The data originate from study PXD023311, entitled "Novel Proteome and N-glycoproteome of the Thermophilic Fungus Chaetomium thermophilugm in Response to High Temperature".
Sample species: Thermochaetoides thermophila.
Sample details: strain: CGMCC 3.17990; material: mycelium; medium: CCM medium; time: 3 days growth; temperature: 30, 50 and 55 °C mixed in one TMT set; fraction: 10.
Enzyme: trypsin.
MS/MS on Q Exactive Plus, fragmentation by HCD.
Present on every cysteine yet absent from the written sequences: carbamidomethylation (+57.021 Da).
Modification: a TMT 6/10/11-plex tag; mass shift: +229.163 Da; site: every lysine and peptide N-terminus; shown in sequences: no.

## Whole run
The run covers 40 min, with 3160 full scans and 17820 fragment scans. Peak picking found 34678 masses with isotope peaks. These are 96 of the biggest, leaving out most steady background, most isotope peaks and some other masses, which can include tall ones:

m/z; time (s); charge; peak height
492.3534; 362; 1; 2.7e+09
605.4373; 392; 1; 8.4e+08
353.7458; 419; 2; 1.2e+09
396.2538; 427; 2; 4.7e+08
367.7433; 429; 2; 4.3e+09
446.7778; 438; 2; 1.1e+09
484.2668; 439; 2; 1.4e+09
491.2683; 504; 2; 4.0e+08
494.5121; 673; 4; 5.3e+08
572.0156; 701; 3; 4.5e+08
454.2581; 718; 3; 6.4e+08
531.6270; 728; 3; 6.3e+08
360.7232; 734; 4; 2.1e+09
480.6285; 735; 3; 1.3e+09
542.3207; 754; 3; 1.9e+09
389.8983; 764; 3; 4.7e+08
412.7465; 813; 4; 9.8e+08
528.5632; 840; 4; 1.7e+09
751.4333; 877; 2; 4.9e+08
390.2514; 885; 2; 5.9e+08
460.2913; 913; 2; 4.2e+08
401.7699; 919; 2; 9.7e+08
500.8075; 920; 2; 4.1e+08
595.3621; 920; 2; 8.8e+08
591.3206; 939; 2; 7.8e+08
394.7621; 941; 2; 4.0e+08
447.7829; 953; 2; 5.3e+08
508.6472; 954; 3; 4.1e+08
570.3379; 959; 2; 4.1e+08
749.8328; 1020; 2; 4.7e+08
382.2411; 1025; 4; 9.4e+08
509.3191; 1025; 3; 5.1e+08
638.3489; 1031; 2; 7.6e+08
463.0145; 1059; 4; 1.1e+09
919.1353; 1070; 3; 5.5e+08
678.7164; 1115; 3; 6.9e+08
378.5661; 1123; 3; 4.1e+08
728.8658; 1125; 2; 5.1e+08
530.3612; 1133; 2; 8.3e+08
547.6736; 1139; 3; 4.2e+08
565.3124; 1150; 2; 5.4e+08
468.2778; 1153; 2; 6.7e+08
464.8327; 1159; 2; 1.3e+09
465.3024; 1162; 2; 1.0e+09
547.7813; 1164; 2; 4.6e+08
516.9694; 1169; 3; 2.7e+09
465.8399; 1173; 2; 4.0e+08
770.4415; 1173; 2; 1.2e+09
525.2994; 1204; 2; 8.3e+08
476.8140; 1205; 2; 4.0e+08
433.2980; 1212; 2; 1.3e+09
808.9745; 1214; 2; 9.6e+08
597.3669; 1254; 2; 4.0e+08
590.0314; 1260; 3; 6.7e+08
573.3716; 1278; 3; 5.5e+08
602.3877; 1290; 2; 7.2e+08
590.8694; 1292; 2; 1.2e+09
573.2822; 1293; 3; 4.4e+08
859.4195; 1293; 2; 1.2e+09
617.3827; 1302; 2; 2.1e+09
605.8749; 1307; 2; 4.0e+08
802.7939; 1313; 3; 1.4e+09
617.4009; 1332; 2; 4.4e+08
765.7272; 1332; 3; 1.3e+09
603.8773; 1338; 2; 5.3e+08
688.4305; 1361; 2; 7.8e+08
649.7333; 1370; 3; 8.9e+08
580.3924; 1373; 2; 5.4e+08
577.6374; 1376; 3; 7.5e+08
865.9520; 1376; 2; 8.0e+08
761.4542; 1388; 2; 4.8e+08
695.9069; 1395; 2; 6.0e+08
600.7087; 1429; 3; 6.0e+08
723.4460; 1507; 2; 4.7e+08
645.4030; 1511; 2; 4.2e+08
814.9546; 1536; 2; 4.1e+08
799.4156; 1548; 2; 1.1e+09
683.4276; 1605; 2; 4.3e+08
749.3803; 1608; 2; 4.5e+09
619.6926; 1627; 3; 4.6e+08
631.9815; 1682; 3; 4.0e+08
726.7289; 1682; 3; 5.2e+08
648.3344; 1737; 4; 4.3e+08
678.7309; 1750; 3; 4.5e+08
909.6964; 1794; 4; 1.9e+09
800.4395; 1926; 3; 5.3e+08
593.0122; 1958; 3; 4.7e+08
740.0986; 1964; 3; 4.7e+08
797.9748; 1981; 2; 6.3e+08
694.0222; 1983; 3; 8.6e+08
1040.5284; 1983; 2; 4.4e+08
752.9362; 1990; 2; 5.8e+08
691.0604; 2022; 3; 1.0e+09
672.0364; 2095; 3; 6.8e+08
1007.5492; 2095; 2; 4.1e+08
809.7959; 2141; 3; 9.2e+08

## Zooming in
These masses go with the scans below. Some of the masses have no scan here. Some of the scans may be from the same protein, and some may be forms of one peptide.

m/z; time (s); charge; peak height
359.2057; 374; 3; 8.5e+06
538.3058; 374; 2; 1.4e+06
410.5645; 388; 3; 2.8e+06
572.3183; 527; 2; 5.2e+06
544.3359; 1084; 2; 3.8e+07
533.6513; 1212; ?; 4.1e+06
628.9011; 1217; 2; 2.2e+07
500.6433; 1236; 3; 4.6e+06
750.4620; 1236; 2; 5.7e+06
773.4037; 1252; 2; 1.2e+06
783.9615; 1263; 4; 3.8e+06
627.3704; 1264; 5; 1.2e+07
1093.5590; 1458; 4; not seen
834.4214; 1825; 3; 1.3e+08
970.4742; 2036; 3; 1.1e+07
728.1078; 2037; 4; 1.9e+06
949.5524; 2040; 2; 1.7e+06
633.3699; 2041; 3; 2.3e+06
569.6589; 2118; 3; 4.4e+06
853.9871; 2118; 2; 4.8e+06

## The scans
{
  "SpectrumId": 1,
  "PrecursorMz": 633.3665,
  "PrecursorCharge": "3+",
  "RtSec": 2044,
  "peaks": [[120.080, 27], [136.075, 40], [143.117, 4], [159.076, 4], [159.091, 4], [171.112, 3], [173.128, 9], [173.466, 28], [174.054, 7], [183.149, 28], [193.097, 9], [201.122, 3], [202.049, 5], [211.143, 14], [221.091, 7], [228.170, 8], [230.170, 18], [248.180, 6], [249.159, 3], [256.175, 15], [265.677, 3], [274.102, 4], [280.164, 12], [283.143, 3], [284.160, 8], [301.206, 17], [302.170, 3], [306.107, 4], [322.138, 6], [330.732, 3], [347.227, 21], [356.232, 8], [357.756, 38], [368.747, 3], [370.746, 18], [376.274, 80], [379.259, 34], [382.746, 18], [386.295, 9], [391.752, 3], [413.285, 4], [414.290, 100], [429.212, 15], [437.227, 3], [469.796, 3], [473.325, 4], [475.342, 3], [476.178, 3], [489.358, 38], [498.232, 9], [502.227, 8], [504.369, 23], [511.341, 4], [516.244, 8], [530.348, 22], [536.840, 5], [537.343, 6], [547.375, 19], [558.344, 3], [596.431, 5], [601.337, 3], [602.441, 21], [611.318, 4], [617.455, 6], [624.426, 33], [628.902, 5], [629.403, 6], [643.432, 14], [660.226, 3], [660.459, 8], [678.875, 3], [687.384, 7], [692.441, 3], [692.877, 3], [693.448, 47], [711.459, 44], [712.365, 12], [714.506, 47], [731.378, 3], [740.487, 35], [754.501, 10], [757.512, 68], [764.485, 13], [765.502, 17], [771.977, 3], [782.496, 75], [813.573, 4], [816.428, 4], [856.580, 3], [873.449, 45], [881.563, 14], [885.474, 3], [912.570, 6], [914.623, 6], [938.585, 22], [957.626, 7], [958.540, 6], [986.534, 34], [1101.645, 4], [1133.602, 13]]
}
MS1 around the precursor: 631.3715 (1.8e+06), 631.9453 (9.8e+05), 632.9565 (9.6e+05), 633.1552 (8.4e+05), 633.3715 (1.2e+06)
Labelled peaks: 120.080 -> immonium F | 136.075 -> immonium Y | 230.170 -> whole tag | 376.274 -> y1 | 489.358 -> y2 | 530.348 -> a3 | 558.344 -> b3 | 602.441 -> y3 | 687.384 -> b4 | 765.502 -> y4 | 816.428 -> b5 | 873.449 -> b6 | 912.570 -> y5 | 958.540 -> a7 | 986.534 -> b7 | 1133.602 -> b8
Rank 1: TINEEGLFYLIK
Conf.: 90%
From: Replication factor C subunit 1 (CTHT_0013800, G0S1J3, Chaetomium thermophilum)

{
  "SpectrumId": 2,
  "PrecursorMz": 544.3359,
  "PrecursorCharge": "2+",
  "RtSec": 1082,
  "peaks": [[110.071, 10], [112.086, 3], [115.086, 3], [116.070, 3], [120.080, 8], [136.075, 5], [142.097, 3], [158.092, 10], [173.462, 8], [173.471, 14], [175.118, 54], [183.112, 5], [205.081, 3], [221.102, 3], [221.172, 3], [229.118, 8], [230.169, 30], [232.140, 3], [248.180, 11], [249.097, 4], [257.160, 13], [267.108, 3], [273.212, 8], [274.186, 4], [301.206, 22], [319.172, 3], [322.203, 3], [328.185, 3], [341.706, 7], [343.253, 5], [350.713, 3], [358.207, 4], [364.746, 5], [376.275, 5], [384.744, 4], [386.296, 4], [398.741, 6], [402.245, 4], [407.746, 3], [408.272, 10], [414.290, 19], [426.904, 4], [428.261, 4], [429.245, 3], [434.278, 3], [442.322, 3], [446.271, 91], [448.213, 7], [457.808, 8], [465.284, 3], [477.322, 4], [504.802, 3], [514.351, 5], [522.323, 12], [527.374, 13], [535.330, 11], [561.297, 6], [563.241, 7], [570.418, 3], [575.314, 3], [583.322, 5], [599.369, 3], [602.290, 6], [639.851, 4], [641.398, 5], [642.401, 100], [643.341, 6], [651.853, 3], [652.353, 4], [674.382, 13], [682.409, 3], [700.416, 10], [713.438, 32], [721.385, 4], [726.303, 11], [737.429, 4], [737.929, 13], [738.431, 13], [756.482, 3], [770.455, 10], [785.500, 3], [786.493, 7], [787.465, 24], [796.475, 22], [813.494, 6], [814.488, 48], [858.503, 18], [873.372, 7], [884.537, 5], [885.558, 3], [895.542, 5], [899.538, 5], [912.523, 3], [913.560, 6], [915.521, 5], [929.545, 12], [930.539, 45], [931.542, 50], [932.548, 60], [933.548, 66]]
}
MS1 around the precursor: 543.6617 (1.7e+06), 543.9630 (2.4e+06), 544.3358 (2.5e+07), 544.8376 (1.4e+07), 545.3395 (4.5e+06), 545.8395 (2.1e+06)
Labelled peaks: 112.086 -> immonium R-NH3 | 158.092 -> y1-NH3 | 175.118 -> y1 | 229.118 -> ID internal | 230.169 -> whole tag | 257.160 -> y2-NH3 | 273.212 -> a1 | 274.186 -> y2 | 301.206 -> b1 | 358.207 -> y3-NH3 | 386.296 -> a2 | 414.290 -> b2 | 428.261 -> y4-H2O | 429.245 -> y4-NH3 | 446.271 -> y4 | 527.374 -> b3 | 535.330 -> p-H2O++ | 561.297 -> y5 | 642.401 -> b4 | 674.382 -> y6 | 713.438 -> b5 | 786.493 -> a6 | 787.465 -> y7 | 796.475 -> b6-H2O | 814.488 -> b6 | 885.558 -> a7 | 895.542 -> b7-H2O | 913.560 -> b7
Rank 1: AIIDATVR
Conf.: 99%
From: Uncharacterized protein (CTHT_0057340, G0SCI4, Chaetomium thermophilum)

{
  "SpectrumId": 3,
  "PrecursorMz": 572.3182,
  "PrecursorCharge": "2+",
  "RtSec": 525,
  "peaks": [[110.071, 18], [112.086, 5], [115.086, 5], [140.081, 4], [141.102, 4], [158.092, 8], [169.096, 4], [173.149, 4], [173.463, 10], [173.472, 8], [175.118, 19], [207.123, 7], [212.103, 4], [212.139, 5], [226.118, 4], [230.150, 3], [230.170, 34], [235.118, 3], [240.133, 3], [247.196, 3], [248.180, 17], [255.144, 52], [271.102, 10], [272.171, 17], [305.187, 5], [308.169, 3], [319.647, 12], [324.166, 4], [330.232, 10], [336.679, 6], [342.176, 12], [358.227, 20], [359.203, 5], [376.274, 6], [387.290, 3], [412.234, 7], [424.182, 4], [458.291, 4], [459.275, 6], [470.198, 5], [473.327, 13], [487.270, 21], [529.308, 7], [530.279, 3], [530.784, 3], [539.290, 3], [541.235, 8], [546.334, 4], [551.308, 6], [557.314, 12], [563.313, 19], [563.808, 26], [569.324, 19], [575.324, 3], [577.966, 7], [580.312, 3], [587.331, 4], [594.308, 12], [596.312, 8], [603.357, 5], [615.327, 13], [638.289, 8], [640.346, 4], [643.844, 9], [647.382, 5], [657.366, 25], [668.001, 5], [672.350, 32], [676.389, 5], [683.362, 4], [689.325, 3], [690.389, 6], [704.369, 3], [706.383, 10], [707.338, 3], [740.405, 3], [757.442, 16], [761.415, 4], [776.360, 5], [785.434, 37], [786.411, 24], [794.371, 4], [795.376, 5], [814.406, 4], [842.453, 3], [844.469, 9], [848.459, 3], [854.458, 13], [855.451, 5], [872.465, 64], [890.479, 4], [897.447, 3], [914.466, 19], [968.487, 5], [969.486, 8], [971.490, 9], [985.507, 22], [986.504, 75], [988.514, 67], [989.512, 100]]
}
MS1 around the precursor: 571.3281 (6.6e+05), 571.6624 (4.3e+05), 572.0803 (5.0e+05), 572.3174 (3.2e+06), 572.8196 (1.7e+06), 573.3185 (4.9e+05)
Labelled peaks: 112.086 -> immonium R-NH3 | 158.092 -> y1-NH3 | 175.118 -> y1 | 230.170 -> whole tag | 255.144 -> y2-NH3 | 272.171 -> y2 | 330.232 -> a1 | 342.176 -> y3-NH3 | 358.227 -> b1 | 359.203 -> y3 | 459.275 -> a2 | 487.270 -> b2 | 529.308 -> y5 | 563.313 -> p-H2O++ | 563.808 -> p-NH3++ | 587.331 -> a3 | 615.327 -> b3 | 640.346 -> y6-NH3 | 657.366 -> y6 | 672.350 -> b4 | 757.442 -> a5 | 785.434 -> b5 | 786.411 -> y7 | 844.469 -> a6 | 854.458 -> b6-H2O | 872.465 -> b6
Rank 1: QEQGLSPR
Conf.: 99%
From: Peptide hydrolase (CTHT_0068250, G0SH07, Chaetomium thermophilum)

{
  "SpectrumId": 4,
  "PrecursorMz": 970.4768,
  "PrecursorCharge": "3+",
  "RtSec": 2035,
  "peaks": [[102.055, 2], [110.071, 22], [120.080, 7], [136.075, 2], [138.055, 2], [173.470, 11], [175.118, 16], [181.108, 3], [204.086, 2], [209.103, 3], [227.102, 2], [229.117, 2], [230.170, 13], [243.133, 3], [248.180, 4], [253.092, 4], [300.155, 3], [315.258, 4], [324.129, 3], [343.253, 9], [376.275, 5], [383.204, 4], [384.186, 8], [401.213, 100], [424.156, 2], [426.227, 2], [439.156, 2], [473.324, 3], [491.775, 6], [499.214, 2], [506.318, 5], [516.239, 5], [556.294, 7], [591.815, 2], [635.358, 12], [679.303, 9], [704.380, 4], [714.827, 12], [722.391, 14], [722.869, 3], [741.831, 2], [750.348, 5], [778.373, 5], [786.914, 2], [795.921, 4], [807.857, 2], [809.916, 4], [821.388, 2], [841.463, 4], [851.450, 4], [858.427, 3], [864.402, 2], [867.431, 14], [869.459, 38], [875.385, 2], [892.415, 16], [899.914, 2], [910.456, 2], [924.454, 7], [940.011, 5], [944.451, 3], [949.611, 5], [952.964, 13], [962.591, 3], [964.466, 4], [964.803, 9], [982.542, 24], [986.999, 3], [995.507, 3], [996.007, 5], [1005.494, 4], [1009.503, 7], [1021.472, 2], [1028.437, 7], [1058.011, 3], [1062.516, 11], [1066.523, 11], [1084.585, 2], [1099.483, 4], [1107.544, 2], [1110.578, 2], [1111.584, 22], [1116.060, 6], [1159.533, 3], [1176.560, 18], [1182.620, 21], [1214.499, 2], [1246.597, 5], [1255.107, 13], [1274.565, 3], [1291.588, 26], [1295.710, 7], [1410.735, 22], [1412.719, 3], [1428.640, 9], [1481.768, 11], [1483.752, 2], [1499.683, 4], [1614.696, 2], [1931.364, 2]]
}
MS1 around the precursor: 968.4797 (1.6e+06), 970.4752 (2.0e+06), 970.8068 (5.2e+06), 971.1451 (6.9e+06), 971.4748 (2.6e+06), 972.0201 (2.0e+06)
Labelled peaks: 102.055 -> immonium E | 110.071 -> immonium H | 120.080 -> immonium F | 136.075 -> immonium Y | 175.118 -> y1 | 181.108 -> AH-CO internal | 209.103 -> AH internal | 227.102 -> PE internal | 229.117 -> LD internal | 230.170 -> whole tag | 243.133 -> IE internal | 253.092 -> HD internal | 300.155 -> ALD internal | 315.258 -> a1 | 324.129 -> DAH internal | 343.253 -> b1 | 383.204 -> y3-H2O | 384.186 -> y3-NH3 | 401.213 -> y3 | 424.156 -> HDNG internal | 439.156 -> DAHD internal | 499.214 -> y4-NH3 | 506.318 -> b2 | 516.239 -> y4 | 635.358 -> b3 | 679.303 -> y5 | 704.380 -> b4-H2O | 714.827 -> y12++ | 722.391 -> b4 | 741.831 -> y13-NH3++ | 750.348 -> y13++ | 778.373 -> y6 | 807.857 -> y14++ | 809.916 -> b12++ | 841.463 -> a5 | 851.450 -> b5-H2O | 858.427 -> b13-H2O++ | 864.402 -> y15++ | 867.431 -> b13++ | 869.459 -> b5 | 875.385 -> y7-NH3 | 892.415 -> y7 | 899.914 -> y16++ | 924.454 -> b14++ | 944.451 -> b15-NH3++ | 952.964 -> b15++ | 964.466 -> p-H2O+++ | 964.803 -> p-NH3+++ | 982.542 -> b6 | 1005.494 -> y8 | 1009.503 -> b16++ | 1058.011 -> b17-NH3++ | 1062.516 -> y9 | 1066.523 -> b17++ | 1107.544 -> b18-NH3++ | 1111.584 -> b7 | 1116.060 -> b18++ | 1159.533 -> y10-NH3 | 1176.560 -> y10 | 1182.620 -> b8 | 1246.597 -> b20-NH3++ | 1255.107 -> b20++ | 1274.565 -> y11-NH3 | 1291.588 -> y11 | 1295.710 -> b9 | 1410.735 -> b10 | 1428.640 -> y12 | 1481.768 -> b11 | 1499.683 -> y13 | 1614.696 -> y14
Rank 1: LYESFIEALDAHDNGINVYDPER
Conf.: 99%
From: Putative GAMM1 protein (CTHT_0046200, G0S9K4, Chaetomium thermophilum)

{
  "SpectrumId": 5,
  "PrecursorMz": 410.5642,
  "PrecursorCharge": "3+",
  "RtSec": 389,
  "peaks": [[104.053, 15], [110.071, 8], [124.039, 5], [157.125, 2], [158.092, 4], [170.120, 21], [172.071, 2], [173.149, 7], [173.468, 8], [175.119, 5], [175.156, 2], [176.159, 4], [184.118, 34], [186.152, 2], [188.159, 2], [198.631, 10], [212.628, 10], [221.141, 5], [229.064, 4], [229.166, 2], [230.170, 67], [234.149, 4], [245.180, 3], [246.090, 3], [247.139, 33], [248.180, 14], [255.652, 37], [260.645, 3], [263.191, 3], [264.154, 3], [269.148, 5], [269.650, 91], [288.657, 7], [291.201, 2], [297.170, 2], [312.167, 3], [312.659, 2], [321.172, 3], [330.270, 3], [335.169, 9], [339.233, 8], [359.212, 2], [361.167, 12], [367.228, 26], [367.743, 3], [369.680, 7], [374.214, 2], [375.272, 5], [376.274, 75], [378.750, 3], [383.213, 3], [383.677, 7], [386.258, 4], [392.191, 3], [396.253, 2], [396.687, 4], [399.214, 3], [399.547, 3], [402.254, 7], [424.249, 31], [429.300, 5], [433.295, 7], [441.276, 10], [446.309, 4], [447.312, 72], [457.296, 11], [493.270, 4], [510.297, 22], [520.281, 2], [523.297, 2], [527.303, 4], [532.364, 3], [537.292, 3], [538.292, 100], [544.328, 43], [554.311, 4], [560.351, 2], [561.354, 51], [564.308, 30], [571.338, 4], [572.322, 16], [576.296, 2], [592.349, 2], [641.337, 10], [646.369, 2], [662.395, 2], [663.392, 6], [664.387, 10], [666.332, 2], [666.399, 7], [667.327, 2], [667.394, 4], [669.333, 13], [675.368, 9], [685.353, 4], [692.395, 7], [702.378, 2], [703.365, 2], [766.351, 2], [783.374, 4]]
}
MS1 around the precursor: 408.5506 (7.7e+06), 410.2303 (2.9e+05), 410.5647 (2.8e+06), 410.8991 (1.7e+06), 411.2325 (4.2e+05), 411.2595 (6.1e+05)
Labelled peaks: 104.053 -> immonium M | 110.071 -> immonium H | 172.071 -> GN internal | 184.118 -> b1++ | 212.628 -> b2++ | 230.170 -> whole tag | 246.090 -> NM internal | 260.645 -> b3-H2O++ | 269.650 -> b3++ | 335.169 -> b4++ | 339.233 -> a1 | 367.228 -> b1 | 376.274 -> y1 | 383.677 -> b5-NH3++ | 392.191 -> b5++ | 396.253 -> a2 | 424.249 -> b2 | 429.300 -> y2-H2O | 447.312 -> y2 | 510.297 -> a3 | 520.281 -> b3-H2O | 538.292 -> b3 | 544.328 -> y3-NH3 | 561.354 -> y3 | 641.337 -> a4 | 669.333 -> b4 | 675.368 -> y4-NH3 | 692.395 -> y4 | 766.351 -> b5-NH3 | 783.374 -> b5
Rank 1: HGNMNAK
Conf.: 99%
From: Putative high mobility group protein (CTHT_0060550, G0SF24, Chaetomium thermophilum)

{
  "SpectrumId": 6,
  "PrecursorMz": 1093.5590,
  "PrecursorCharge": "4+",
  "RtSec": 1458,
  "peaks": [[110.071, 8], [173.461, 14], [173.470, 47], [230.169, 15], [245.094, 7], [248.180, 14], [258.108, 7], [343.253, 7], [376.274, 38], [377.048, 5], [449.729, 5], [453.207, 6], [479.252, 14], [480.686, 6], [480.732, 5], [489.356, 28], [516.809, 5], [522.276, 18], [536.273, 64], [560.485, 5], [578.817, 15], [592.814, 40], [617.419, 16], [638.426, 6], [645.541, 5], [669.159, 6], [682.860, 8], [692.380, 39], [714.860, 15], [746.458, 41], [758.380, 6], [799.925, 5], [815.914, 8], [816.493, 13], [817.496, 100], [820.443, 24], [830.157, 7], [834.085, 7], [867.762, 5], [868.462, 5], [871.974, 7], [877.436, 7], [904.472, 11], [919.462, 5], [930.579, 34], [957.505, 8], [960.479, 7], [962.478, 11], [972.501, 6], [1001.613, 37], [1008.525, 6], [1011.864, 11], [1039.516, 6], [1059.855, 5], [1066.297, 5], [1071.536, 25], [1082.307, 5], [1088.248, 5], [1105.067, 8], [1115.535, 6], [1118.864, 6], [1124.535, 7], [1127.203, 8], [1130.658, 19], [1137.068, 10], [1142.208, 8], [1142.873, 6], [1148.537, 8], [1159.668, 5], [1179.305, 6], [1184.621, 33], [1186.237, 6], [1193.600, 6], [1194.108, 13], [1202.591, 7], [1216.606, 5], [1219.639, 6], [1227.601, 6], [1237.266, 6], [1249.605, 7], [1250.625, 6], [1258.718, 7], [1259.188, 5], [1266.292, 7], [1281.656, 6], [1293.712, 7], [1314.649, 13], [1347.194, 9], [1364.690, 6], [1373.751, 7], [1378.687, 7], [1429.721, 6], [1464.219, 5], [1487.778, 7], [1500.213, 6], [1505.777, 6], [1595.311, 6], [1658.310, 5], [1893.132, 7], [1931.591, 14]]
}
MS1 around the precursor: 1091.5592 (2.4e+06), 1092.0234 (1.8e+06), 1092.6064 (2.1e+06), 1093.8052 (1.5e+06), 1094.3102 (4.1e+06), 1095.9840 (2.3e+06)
Labelled peaks: 110.071 -> immonium H | 230.169 -> whole tag | 245.094 -> PM(+15.99) internal | 258.108 -> QE internal | 343.253 -> b1 | 376.274 -> y1 | 479.252 -> b6++ | 489.356 -> y2 | 536.273 -> b7++ | 592.814 -> b8++ | 617.419 -> y3 | 692.380 -> b4 | 714.860 -> b10++ | 746.458 -> y4 | 758.380 -> b18+++ | 799.925 -> y12-NH3++ | 817.496 -> y5 | 820.443 -> b5 | 834.085 -> b20+++ | 868.462 -> b13++ | 919.462 -> b22+++ | 930.579 -> y6 | 957.505 -> b6 | 972.501 -> b15++ | 1001.613 -> y7 | 1071.536 -> b7 | 1130.658 -> y8 | 1137.068 -> b18++ | 1184.621 -> b8 | 1193.600 -> b19++ | 1194.108 -> b19++ iso1 | 1250.625 -> b20++ | 1258.718 -> y9 | 1281.656 -> b9 | 1314.649 -> b21++ | 1373.751 -> y10 | 1378.687 -> b22++ | 1487.778 -> y11
Rank 1: IYADQHNIPM(+15.99)PPLAHAEELNQQQNDQEAIAEQLK
Conf.: 99%
From: Putative high mobility group protein (CTHT_0060550, G0SF24, Chaetomium thermophilum)

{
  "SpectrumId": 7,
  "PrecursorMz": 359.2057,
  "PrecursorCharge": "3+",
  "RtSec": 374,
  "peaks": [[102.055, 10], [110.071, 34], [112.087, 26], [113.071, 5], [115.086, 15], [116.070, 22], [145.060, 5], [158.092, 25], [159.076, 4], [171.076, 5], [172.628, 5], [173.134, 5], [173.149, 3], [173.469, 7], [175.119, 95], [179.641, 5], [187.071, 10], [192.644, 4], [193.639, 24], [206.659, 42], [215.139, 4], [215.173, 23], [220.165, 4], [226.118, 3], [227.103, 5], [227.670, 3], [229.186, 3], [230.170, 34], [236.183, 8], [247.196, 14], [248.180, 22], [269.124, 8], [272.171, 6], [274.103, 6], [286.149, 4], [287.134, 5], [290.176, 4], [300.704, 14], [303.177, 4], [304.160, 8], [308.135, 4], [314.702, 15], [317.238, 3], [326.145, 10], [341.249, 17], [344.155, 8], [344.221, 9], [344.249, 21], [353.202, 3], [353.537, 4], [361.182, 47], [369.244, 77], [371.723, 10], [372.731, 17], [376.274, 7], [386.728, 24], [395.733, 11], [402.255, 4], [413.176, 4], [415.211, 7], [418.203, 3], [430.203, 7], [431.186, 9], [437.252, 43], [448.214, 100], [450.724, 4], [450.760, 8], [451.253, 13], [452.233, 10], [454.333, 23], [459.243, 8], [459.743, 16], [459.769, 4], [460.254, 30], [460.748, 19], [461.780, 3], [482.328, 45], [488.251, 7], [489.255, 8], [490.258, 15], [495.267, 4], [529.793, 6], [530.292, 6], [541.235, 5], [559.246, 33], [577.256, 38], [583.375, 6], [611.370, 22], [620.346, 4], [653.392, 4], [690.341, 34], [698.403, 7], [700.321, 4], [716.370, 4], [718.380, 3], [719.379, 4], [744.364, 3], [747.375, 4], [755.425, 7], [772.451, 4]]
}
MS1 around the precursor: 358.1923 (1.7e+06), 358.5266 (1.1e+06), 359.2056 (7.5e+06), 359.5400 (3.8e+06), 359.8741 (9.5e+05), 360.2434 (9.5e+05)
Labelled peaks: 102.055 -> immonium E | 112.087 -> immonium R-NH3 | 145.060 -> SG internal | 158.092 -> y1-NH3 | 159.076 -> GE-CO internal | 175.119 -> y1 | 187.071 -> GE internal | 193.639 -> b1++ | 230.170 -> whole tag | 274.103 -> ESG internal | 286.149 -> y2-H2O | 287.134 -> y2-NH3 | 304.160 -> y2 | 314.702 -> b3++ | 344.155 -> y3-NH3 | 353.202 -> p-H2O+++ | 353.537 -> p-H2O+++ iso1 | 361.182 -> y3 | 386.728 -> b5++ | 430.203 -> y4-H2O | 431.186 -> y4-NH3 | 448.214 -> y4 | 451.253 -> b6++ | 482.328 -> b2-NH3 | 559.246 -> y5-H2O | 577.256 -> y5 | 611.370 -> b3-NH3 | 690.341 -> y6 | 698.403 -> b4-NH3 | 755.425 -> b5-NH3 | 772.451 -> b5
Rank 1: RLESGER
Conf.: 99%
From: cystathionine gamma-synthase (CTHT_0048260, G0SAY7, Chaetomium thermophilum)

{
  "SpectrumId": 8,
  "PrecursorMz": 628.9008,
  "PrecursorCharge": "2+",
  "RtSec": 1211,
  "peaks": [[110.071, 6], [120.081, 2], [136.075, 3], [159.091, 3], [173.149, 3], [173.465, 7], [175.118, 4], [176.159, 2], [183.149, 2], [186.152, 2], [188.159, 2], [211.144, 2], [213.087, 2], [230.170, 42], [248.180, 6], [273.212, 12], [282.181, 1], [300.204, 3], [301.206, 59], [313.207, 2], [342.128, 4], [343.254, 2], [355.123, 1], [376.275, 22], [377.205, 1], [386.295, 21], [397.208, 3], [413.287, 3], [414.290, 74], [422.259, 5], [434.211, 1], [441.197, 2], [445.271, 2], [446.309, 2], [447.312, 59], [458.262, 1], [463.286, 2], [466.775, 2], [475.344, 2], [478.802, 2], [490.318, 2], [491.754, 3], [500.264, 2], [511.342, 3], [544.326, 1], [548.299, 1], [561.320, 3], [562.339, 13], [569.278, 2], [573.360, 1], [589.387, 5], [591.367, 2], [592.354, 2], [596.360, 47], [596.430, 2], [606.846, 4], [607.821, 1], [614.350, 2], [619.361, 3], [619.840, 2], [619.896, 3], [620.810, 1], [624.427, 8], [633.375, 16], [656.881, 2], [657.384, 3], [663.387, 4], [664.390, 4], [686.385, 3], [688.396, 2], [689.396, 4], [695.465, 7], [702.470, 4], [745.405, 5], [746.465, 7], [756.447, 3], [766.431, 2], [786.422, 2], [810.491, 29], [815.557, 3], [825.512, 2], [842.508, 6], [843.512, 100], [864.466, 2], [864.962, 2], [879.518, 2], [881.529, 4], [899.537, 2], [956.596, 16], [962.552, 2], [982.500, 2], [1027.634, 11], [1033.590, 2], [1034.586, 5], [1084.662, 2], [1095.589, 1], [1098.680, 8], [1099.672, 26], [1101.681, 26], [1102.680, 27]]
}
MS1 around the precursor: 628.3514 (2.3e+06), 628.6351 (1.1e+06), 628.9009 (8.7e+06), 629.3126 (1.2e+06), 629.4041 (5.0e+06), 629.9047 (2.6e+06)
Labelled peaks: 183.149 -> LP-CO internal | 211.144 -> LP internal | 230.170 -> whole tag | 273.212 -> a1 | 282.181 -> PLA internal | 301.206 -> b1 | 376.275 -> y1 | 386.295 -> a2 | 397.208 -> PLAD internal | 414.290 -> b2 | 422.259 -> y6++ | 447.312 -> y2 | 478.802 -> y7++ | 511.342 -> b3 | 544.326 -> y3-H2O | 562.339 -> y3 | 596.430 -> a4 | 619.896 -> p-H2O++ | 624.427 -> b4 | 633.375 -> y4 | 695.465 -> b5 | 746.465 -> y5 | 810.491 -> b6 | 843.512 -> y6 | 881.529 -> b7 | 956.596 -> y7
Rank 1: ALPLADAK
Conf.: 99%
From: H/ACA ribonucleoprotein complex subunit 2 (CTHT_0063460, G0SEE5, Chaetomium thermophilum)

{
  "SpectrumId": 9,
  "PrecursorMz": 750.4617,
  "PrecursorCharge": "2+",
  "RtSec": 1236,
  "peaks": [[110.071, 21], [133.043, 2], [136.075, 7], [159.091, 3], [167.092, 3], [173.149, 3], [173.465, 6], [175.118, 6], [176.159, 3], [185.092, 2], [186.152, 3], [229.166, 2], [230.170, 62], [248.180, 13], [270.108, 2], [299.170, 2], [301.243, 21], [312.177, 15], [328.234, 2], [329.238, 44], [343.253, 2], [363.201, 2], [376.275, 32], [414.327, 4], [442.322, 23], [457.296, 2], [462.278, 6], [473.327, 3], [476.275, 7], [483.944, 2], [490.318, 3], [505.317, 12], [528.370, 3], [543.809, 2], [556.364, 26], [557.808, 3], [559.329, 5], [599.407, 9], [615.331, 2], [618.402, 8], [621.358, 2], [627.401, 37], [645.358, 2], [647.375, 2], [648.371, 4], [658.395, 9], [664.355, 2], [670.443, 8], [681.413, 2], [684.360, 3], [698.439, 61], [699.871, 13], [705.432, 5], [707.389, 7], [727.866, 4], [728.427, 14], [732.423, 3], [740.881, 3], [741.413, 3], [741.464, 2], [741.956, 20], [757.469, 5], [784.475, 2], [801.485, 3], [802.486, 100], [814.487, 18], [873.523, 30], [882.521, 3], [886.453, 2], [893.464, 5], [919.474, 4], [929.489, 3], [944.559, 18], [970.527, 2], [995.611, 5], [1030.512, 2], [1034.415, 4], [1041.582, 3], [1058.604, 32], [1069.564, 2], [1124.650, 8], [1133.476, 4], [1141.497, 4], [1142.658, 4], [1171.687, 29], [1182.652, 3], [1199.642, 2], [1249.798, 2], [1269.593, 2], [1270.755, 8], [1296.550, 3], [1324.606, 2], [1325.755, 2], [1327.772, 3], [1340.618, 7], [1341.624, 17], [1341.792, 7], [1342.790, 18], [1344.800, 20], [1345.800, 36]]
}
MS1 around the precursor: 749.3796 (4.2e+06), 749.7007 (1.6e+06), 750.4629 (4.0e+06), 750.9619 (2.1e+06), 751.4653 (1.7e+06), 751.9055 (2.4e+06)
Labelled peaks: 185.092 -> PS internal | 230.170 -> whole tag | 299.170 -> INA internal | 301.243 -> a1 | 329.238 -> b1 | 376.275 -> y1 | 414.327 -> a2 | 442.322 -> b2 | 505.317 -> y2 | 528.370 -> a3 | 556.364 -> b3 | 599.407 -> a4 | 618.402 -> y3 | 627.401 -> b4 | 670.443 -> a5 | 681.413 -> b5-NH3 | 698.439 -> b5 | 705.432 -> y4 | 741.464 -> p-H2O++ | 741.956 -> p-NH3++ | 784.475 -> y5-H2O | 802.486 -> y5 | 873.523 -> y6 | 882.521 -> b7 | 944.559 -> y7 | 995.611 -> b8 | 1041.582 -> y8-NH3 | 1058.604 -> y8 | 1124.650 -> b9 | 1171.687 -> y9
Rank 1: VINAAPSLEK
Conf.: 99%
From: UDP-N-acetylglucosamine transporter-like protein (CTHT_0003210, G0RZJ8, Chaetomium thermophilum)

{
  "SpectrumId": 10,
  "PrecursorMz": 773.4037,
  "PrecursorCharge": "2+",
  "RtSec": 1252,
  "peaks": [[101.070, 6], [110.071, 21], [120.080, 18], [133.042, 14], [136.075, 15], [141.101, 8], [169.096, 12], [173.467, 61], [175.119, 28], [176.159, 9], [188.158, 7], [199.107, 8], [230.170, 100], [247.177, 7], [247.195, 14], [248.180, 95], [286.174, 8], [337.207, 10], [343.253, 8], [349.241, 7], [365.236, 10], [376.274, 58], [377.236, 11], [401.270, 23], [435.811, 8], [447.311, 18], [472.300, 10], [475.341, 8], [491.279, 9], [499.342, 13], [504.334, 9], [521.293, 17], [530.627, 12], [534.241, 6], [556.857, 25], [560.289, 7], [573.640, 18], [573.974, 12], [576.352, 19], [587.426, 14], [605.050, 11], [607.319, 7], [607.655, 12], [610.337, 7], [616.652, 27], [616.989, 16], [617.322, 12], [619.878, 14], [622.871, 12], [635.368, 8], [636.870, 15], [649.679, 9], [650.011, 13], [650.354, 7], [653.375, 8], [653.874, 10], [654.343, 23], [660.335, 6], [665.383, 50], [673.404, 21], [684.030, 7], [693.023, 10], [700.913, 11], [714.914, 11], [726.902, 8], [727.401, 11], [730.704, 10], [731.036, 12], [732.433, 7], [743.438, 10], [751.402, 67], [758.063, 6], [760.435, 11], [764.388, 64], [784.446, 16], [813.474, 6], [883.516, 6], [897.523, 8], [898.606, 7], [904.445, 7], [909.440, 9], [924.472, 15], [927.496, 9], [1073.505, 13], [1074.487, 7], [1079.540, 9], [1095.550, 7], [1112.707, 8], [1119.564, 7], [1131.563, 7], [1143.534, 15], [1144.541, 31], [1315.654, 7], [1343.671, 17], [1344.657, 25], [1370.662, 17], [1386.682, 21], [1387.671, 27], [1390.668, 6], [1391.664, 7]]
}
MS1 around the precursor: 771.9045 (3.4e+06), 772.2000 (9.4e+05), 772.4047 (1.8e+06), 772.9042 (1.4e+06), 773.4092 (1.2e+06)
Labelled peaks: 101.070 -> immonium Q | 136.075 -> immonium Y | 230.170 -> whole tag | 343.253 -> b1 | 376.274 -> y1 | 472.300 -> b2 | 504.334 -> y2 | 635.368 -> y3 | 764.388 -> p-H2O++ | 927.496 -> y5
Rank 1: LEM(+15.99)YEMQK
Conf.: 55%
From: Uncharacterized protein (CTHT_0019060, G0S2Z3, Chaetomium thermophilum), if the peptide is right

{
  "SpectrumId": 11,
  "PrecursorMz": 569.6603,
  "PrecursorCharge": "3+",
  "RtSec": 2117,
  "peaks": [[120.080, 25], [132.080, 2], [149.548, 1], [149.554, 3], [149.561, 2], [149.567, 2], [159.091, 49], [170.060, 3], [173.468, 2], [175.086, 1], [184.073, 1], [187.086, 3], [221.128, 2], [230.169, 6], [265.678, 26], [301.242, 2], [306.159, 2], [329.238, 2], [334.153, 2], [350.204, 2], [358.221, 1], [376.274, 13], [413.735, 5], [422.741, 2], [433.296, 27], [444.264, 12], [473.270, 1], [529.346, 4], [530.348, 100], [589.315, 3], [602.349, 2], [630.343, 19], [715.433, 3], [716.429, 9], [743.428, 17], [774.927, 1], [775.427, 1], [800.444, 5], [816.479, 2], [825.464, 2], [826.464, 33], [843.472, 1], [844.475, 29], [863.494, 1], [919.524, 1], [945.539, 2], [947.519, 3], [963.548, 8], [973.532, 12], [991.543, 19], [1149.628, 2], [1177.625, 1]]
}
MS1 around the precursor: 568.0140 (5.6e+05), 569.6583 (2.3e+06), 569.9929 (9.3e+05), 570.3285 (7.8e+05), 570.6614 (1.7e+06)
Labelled peaks: 120.080 -> immonium F | 159.091 -> immonium W | 230.169 -> whole tag | 265.678 -> y3++ | 301.242 -> a1 | 306.159 -> FW-CO internal | 329.238 -> b1 | 334.153 -> FW internal | 350.204 -> y4-NH3++ | 376.274 -> y1 | 433.296 -> y2 | 444.264 -> b2 | 530.348 -> y3 | 602.349 -> a3 | 630.343 -> b3 | 715.433 -> a4 | 716.429 -> y4 | 743.428 -> b4 | 816.479 -> a5 | 826.464 -> b5-H2O | 844.475 -> b5 | 863.494 -> y5 | 947.519 -> y6-NH3 | 963.548 -> a6 | 973.532 -> b6-H2O | 991.543 -> b6 | 1149.628 -> a7 | 1177.625 -> b7
Rank 1: VDWLTFWPGK
Conf.: 99%
From: RRM domain-containing protein (CTHT_0002050, G0RZ83, Chaetomium thermophilum)

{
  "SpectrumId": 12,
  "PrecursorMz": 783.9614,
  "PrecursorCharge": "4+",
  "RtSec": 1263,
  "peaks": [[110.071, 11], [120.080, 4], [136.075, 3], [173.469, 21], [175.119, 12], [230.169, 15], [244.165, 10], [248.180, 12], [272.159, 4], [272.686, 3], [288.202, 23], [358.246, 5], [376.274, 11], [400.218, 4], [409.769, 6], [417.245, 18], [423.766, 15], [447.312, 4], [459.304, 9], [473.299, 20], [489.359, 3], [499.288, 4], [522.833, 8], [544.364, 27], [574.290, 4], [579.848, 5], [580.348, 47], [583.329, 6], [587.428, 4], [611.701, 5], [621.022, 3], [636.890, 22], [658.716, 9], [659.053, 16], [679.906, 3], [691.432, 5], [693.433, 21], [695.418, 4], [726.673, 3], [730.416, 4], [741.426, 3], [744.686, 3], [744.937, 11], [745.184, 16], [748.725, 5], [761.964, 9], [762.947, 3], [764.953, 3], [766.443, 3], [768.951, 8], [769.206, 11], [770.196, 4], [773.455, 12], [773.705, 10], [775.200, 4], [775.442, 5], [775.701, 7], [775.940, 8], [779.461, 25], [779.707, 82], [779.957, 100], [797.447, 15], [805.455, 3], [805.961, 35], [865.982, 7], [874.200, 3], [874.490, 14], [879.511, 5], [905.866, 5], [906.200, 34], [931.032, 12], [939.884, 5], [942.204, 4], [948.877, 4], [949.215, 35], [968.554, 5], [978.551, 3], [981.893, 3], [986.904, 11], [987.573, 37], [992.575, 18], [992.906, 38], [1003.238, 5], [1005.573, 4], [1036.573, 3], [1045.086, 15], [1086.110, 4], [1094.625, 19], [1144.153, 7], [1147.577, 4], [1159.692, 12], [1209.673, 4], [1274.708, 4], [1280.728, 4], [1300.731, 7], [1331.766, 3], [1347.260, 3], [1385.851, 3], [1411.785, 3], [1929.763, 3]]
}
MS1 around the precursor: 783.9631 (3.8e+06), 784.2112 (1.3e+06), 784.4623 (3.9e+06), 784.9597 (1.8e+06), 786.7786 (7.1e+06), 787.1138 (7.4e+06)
Labelled peaks: 110.071 -> immonium H | 175.119 -> y1 | 230.169 -> whole tag | 288.202 -> y2 | 358.246 -> b2++ | 400.218 -> y3-NH3 | 417.245 -> y3 | 423.766 -> b3++ | 473.299 -> b4++ | 522.833 -> b5++ | 580.348 -> b6++ | 583.329 -> y13+++ | 587.428 -> b1 | 611.701 -> b12+++ | 621.022 -> y14+++ | 636.890 -> b7++ | 658.716 -> y15+++ | 659.053 -> y15+++ iso1 | 693.433 -> b8++ | 761.964 -> b9++ | 779.461 -> p-H2O++++ | 779.707 -> p-NH3++++ | 779.957 -> p-NH3++++ iso1 | 797.447 -> y12-NH3++ | 805.961 -> y12++ | 865.982 -> y13-NH3++ | 874.490 -> y13++ | 906.200 -> b18+++ | 931.032 -> y14++ | 949.215 -> b19+++ | 986.904 -> b20+++ | 987.573 -> y15++ | 1036.573 -> y16-NH3++ | 1045.086 -> y16++ | 1086.110 -> y17-NH3++ | 1094.625 -> y17++ | 1144.153 -> y18++ | 1159.692 -> b6 | 1209.673 -> y19++ | 1300.731 -> y9 | 1385.851 -> b8
Rank 1: KQMVVDILHPGRPNISKDELR
Conf.: 99%
From: Small ribosomal subunit protein eS24 (CTHT_0041970.2, P0CU28, Chaetomium thermophilum)

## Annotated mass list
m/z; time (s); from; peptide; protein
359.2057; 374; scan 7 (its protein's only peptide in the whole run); RLESGER; cystathionine gamma-synthase (G0SAY7) (rests on one peptide)
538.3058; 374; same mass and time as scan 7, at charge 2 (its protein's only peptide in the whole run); RLESGER; cystathionine gamma-synthase (G0SAY7) (rests on one peptide)
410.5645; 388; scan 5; HGNMNAK; Putative high mobility group protein (G0SF24)
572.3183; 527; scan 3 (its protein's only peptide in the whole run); QEQGLSPR; Peptide hydrolase (G0SH07) (rests on one peptide)
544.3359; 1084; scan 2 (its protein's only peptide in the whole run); AIIDATVR; Uncharacterized protein (G0SCI4) (rests on one peptide)
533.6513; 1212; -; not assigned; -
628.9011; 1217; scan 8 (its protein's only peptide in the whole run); ALPLADAK; H/ACA ribonucleoprotein complex subunit 2 (G0SEE5) (rests on one peptide)
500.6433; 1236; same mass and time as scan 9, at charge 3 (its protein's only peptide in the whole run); VINAAPSLEK; UDP-N-acetylglucosamine transporter-like protein (G0RZJ8) (rests on one peptide)
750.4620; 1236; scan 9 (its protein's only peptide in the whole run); VINAAPSLEK; UDP-N-acetylglucosamine transporter-like protein (G0RZJ8) (rests on one peptide)
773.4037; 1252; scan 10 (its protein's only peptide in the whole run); LEM(+15.99)YEMQK (uncertain); Uncharacterized protein (G0S2Z3), if the peptide is right (rests on one peptide)
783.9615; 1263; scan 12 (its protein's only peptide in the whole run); KQMVVDILHPGRPNISKDELR; CTHT_0041970.2 (rests on one peptide)
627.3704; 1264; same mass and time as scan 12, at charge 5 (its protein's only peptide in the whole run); KQMVVDILHPGRPNISKDELR; CTHT_0041970.2 (rests on one peptide)
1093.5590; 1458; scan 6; IYADQHNIPM(+15.99)PPLAHAEELNQQQNDQEAIAEQLK; Putative high mobility group protein (G0SF24)
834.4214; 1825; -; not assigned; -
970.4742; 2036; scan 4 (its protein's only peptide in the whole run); LYESFIEALDAHDNGINVYDPER; Putative GAMM1 protein (G0S9K4) (rests on one peptide)
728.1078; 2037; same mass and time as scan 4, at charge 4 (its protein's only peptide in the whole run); LYESFIEALDAHDNGINVYDPER; Putative GAMM1 protein (G0S9K4) (rests on one peptide)
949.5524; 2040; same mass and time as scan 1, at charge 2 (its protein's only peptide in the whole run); TINEEGLFYLIK; Replication factor C subunit 1 (G0S1J3) (rests on one peptide)
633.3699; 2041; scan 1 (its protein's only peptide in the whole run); TINEEGLFYLIK; Replication factor C subunit 1 (G0S1J3) (rests on one peptide)
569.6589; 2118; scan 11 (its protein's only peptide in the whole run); VDWLTFWPGK; RRM domain-containing protein (G0RZ83) (rests on one peptide)
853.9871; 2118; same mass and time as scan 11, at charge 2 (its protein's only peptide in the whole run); VDWLTFWPGK; RRM domain-containing protein (G0RZ83) (rests on one peptide)

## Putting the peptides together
- Scans 5 and 6: 2 peptides of Putative high mobility group protein (CTHT_0060550, G0SF24, Chaetomium thermophilum). These scans cover residues 207-213 and 222-255 of its 362 residues.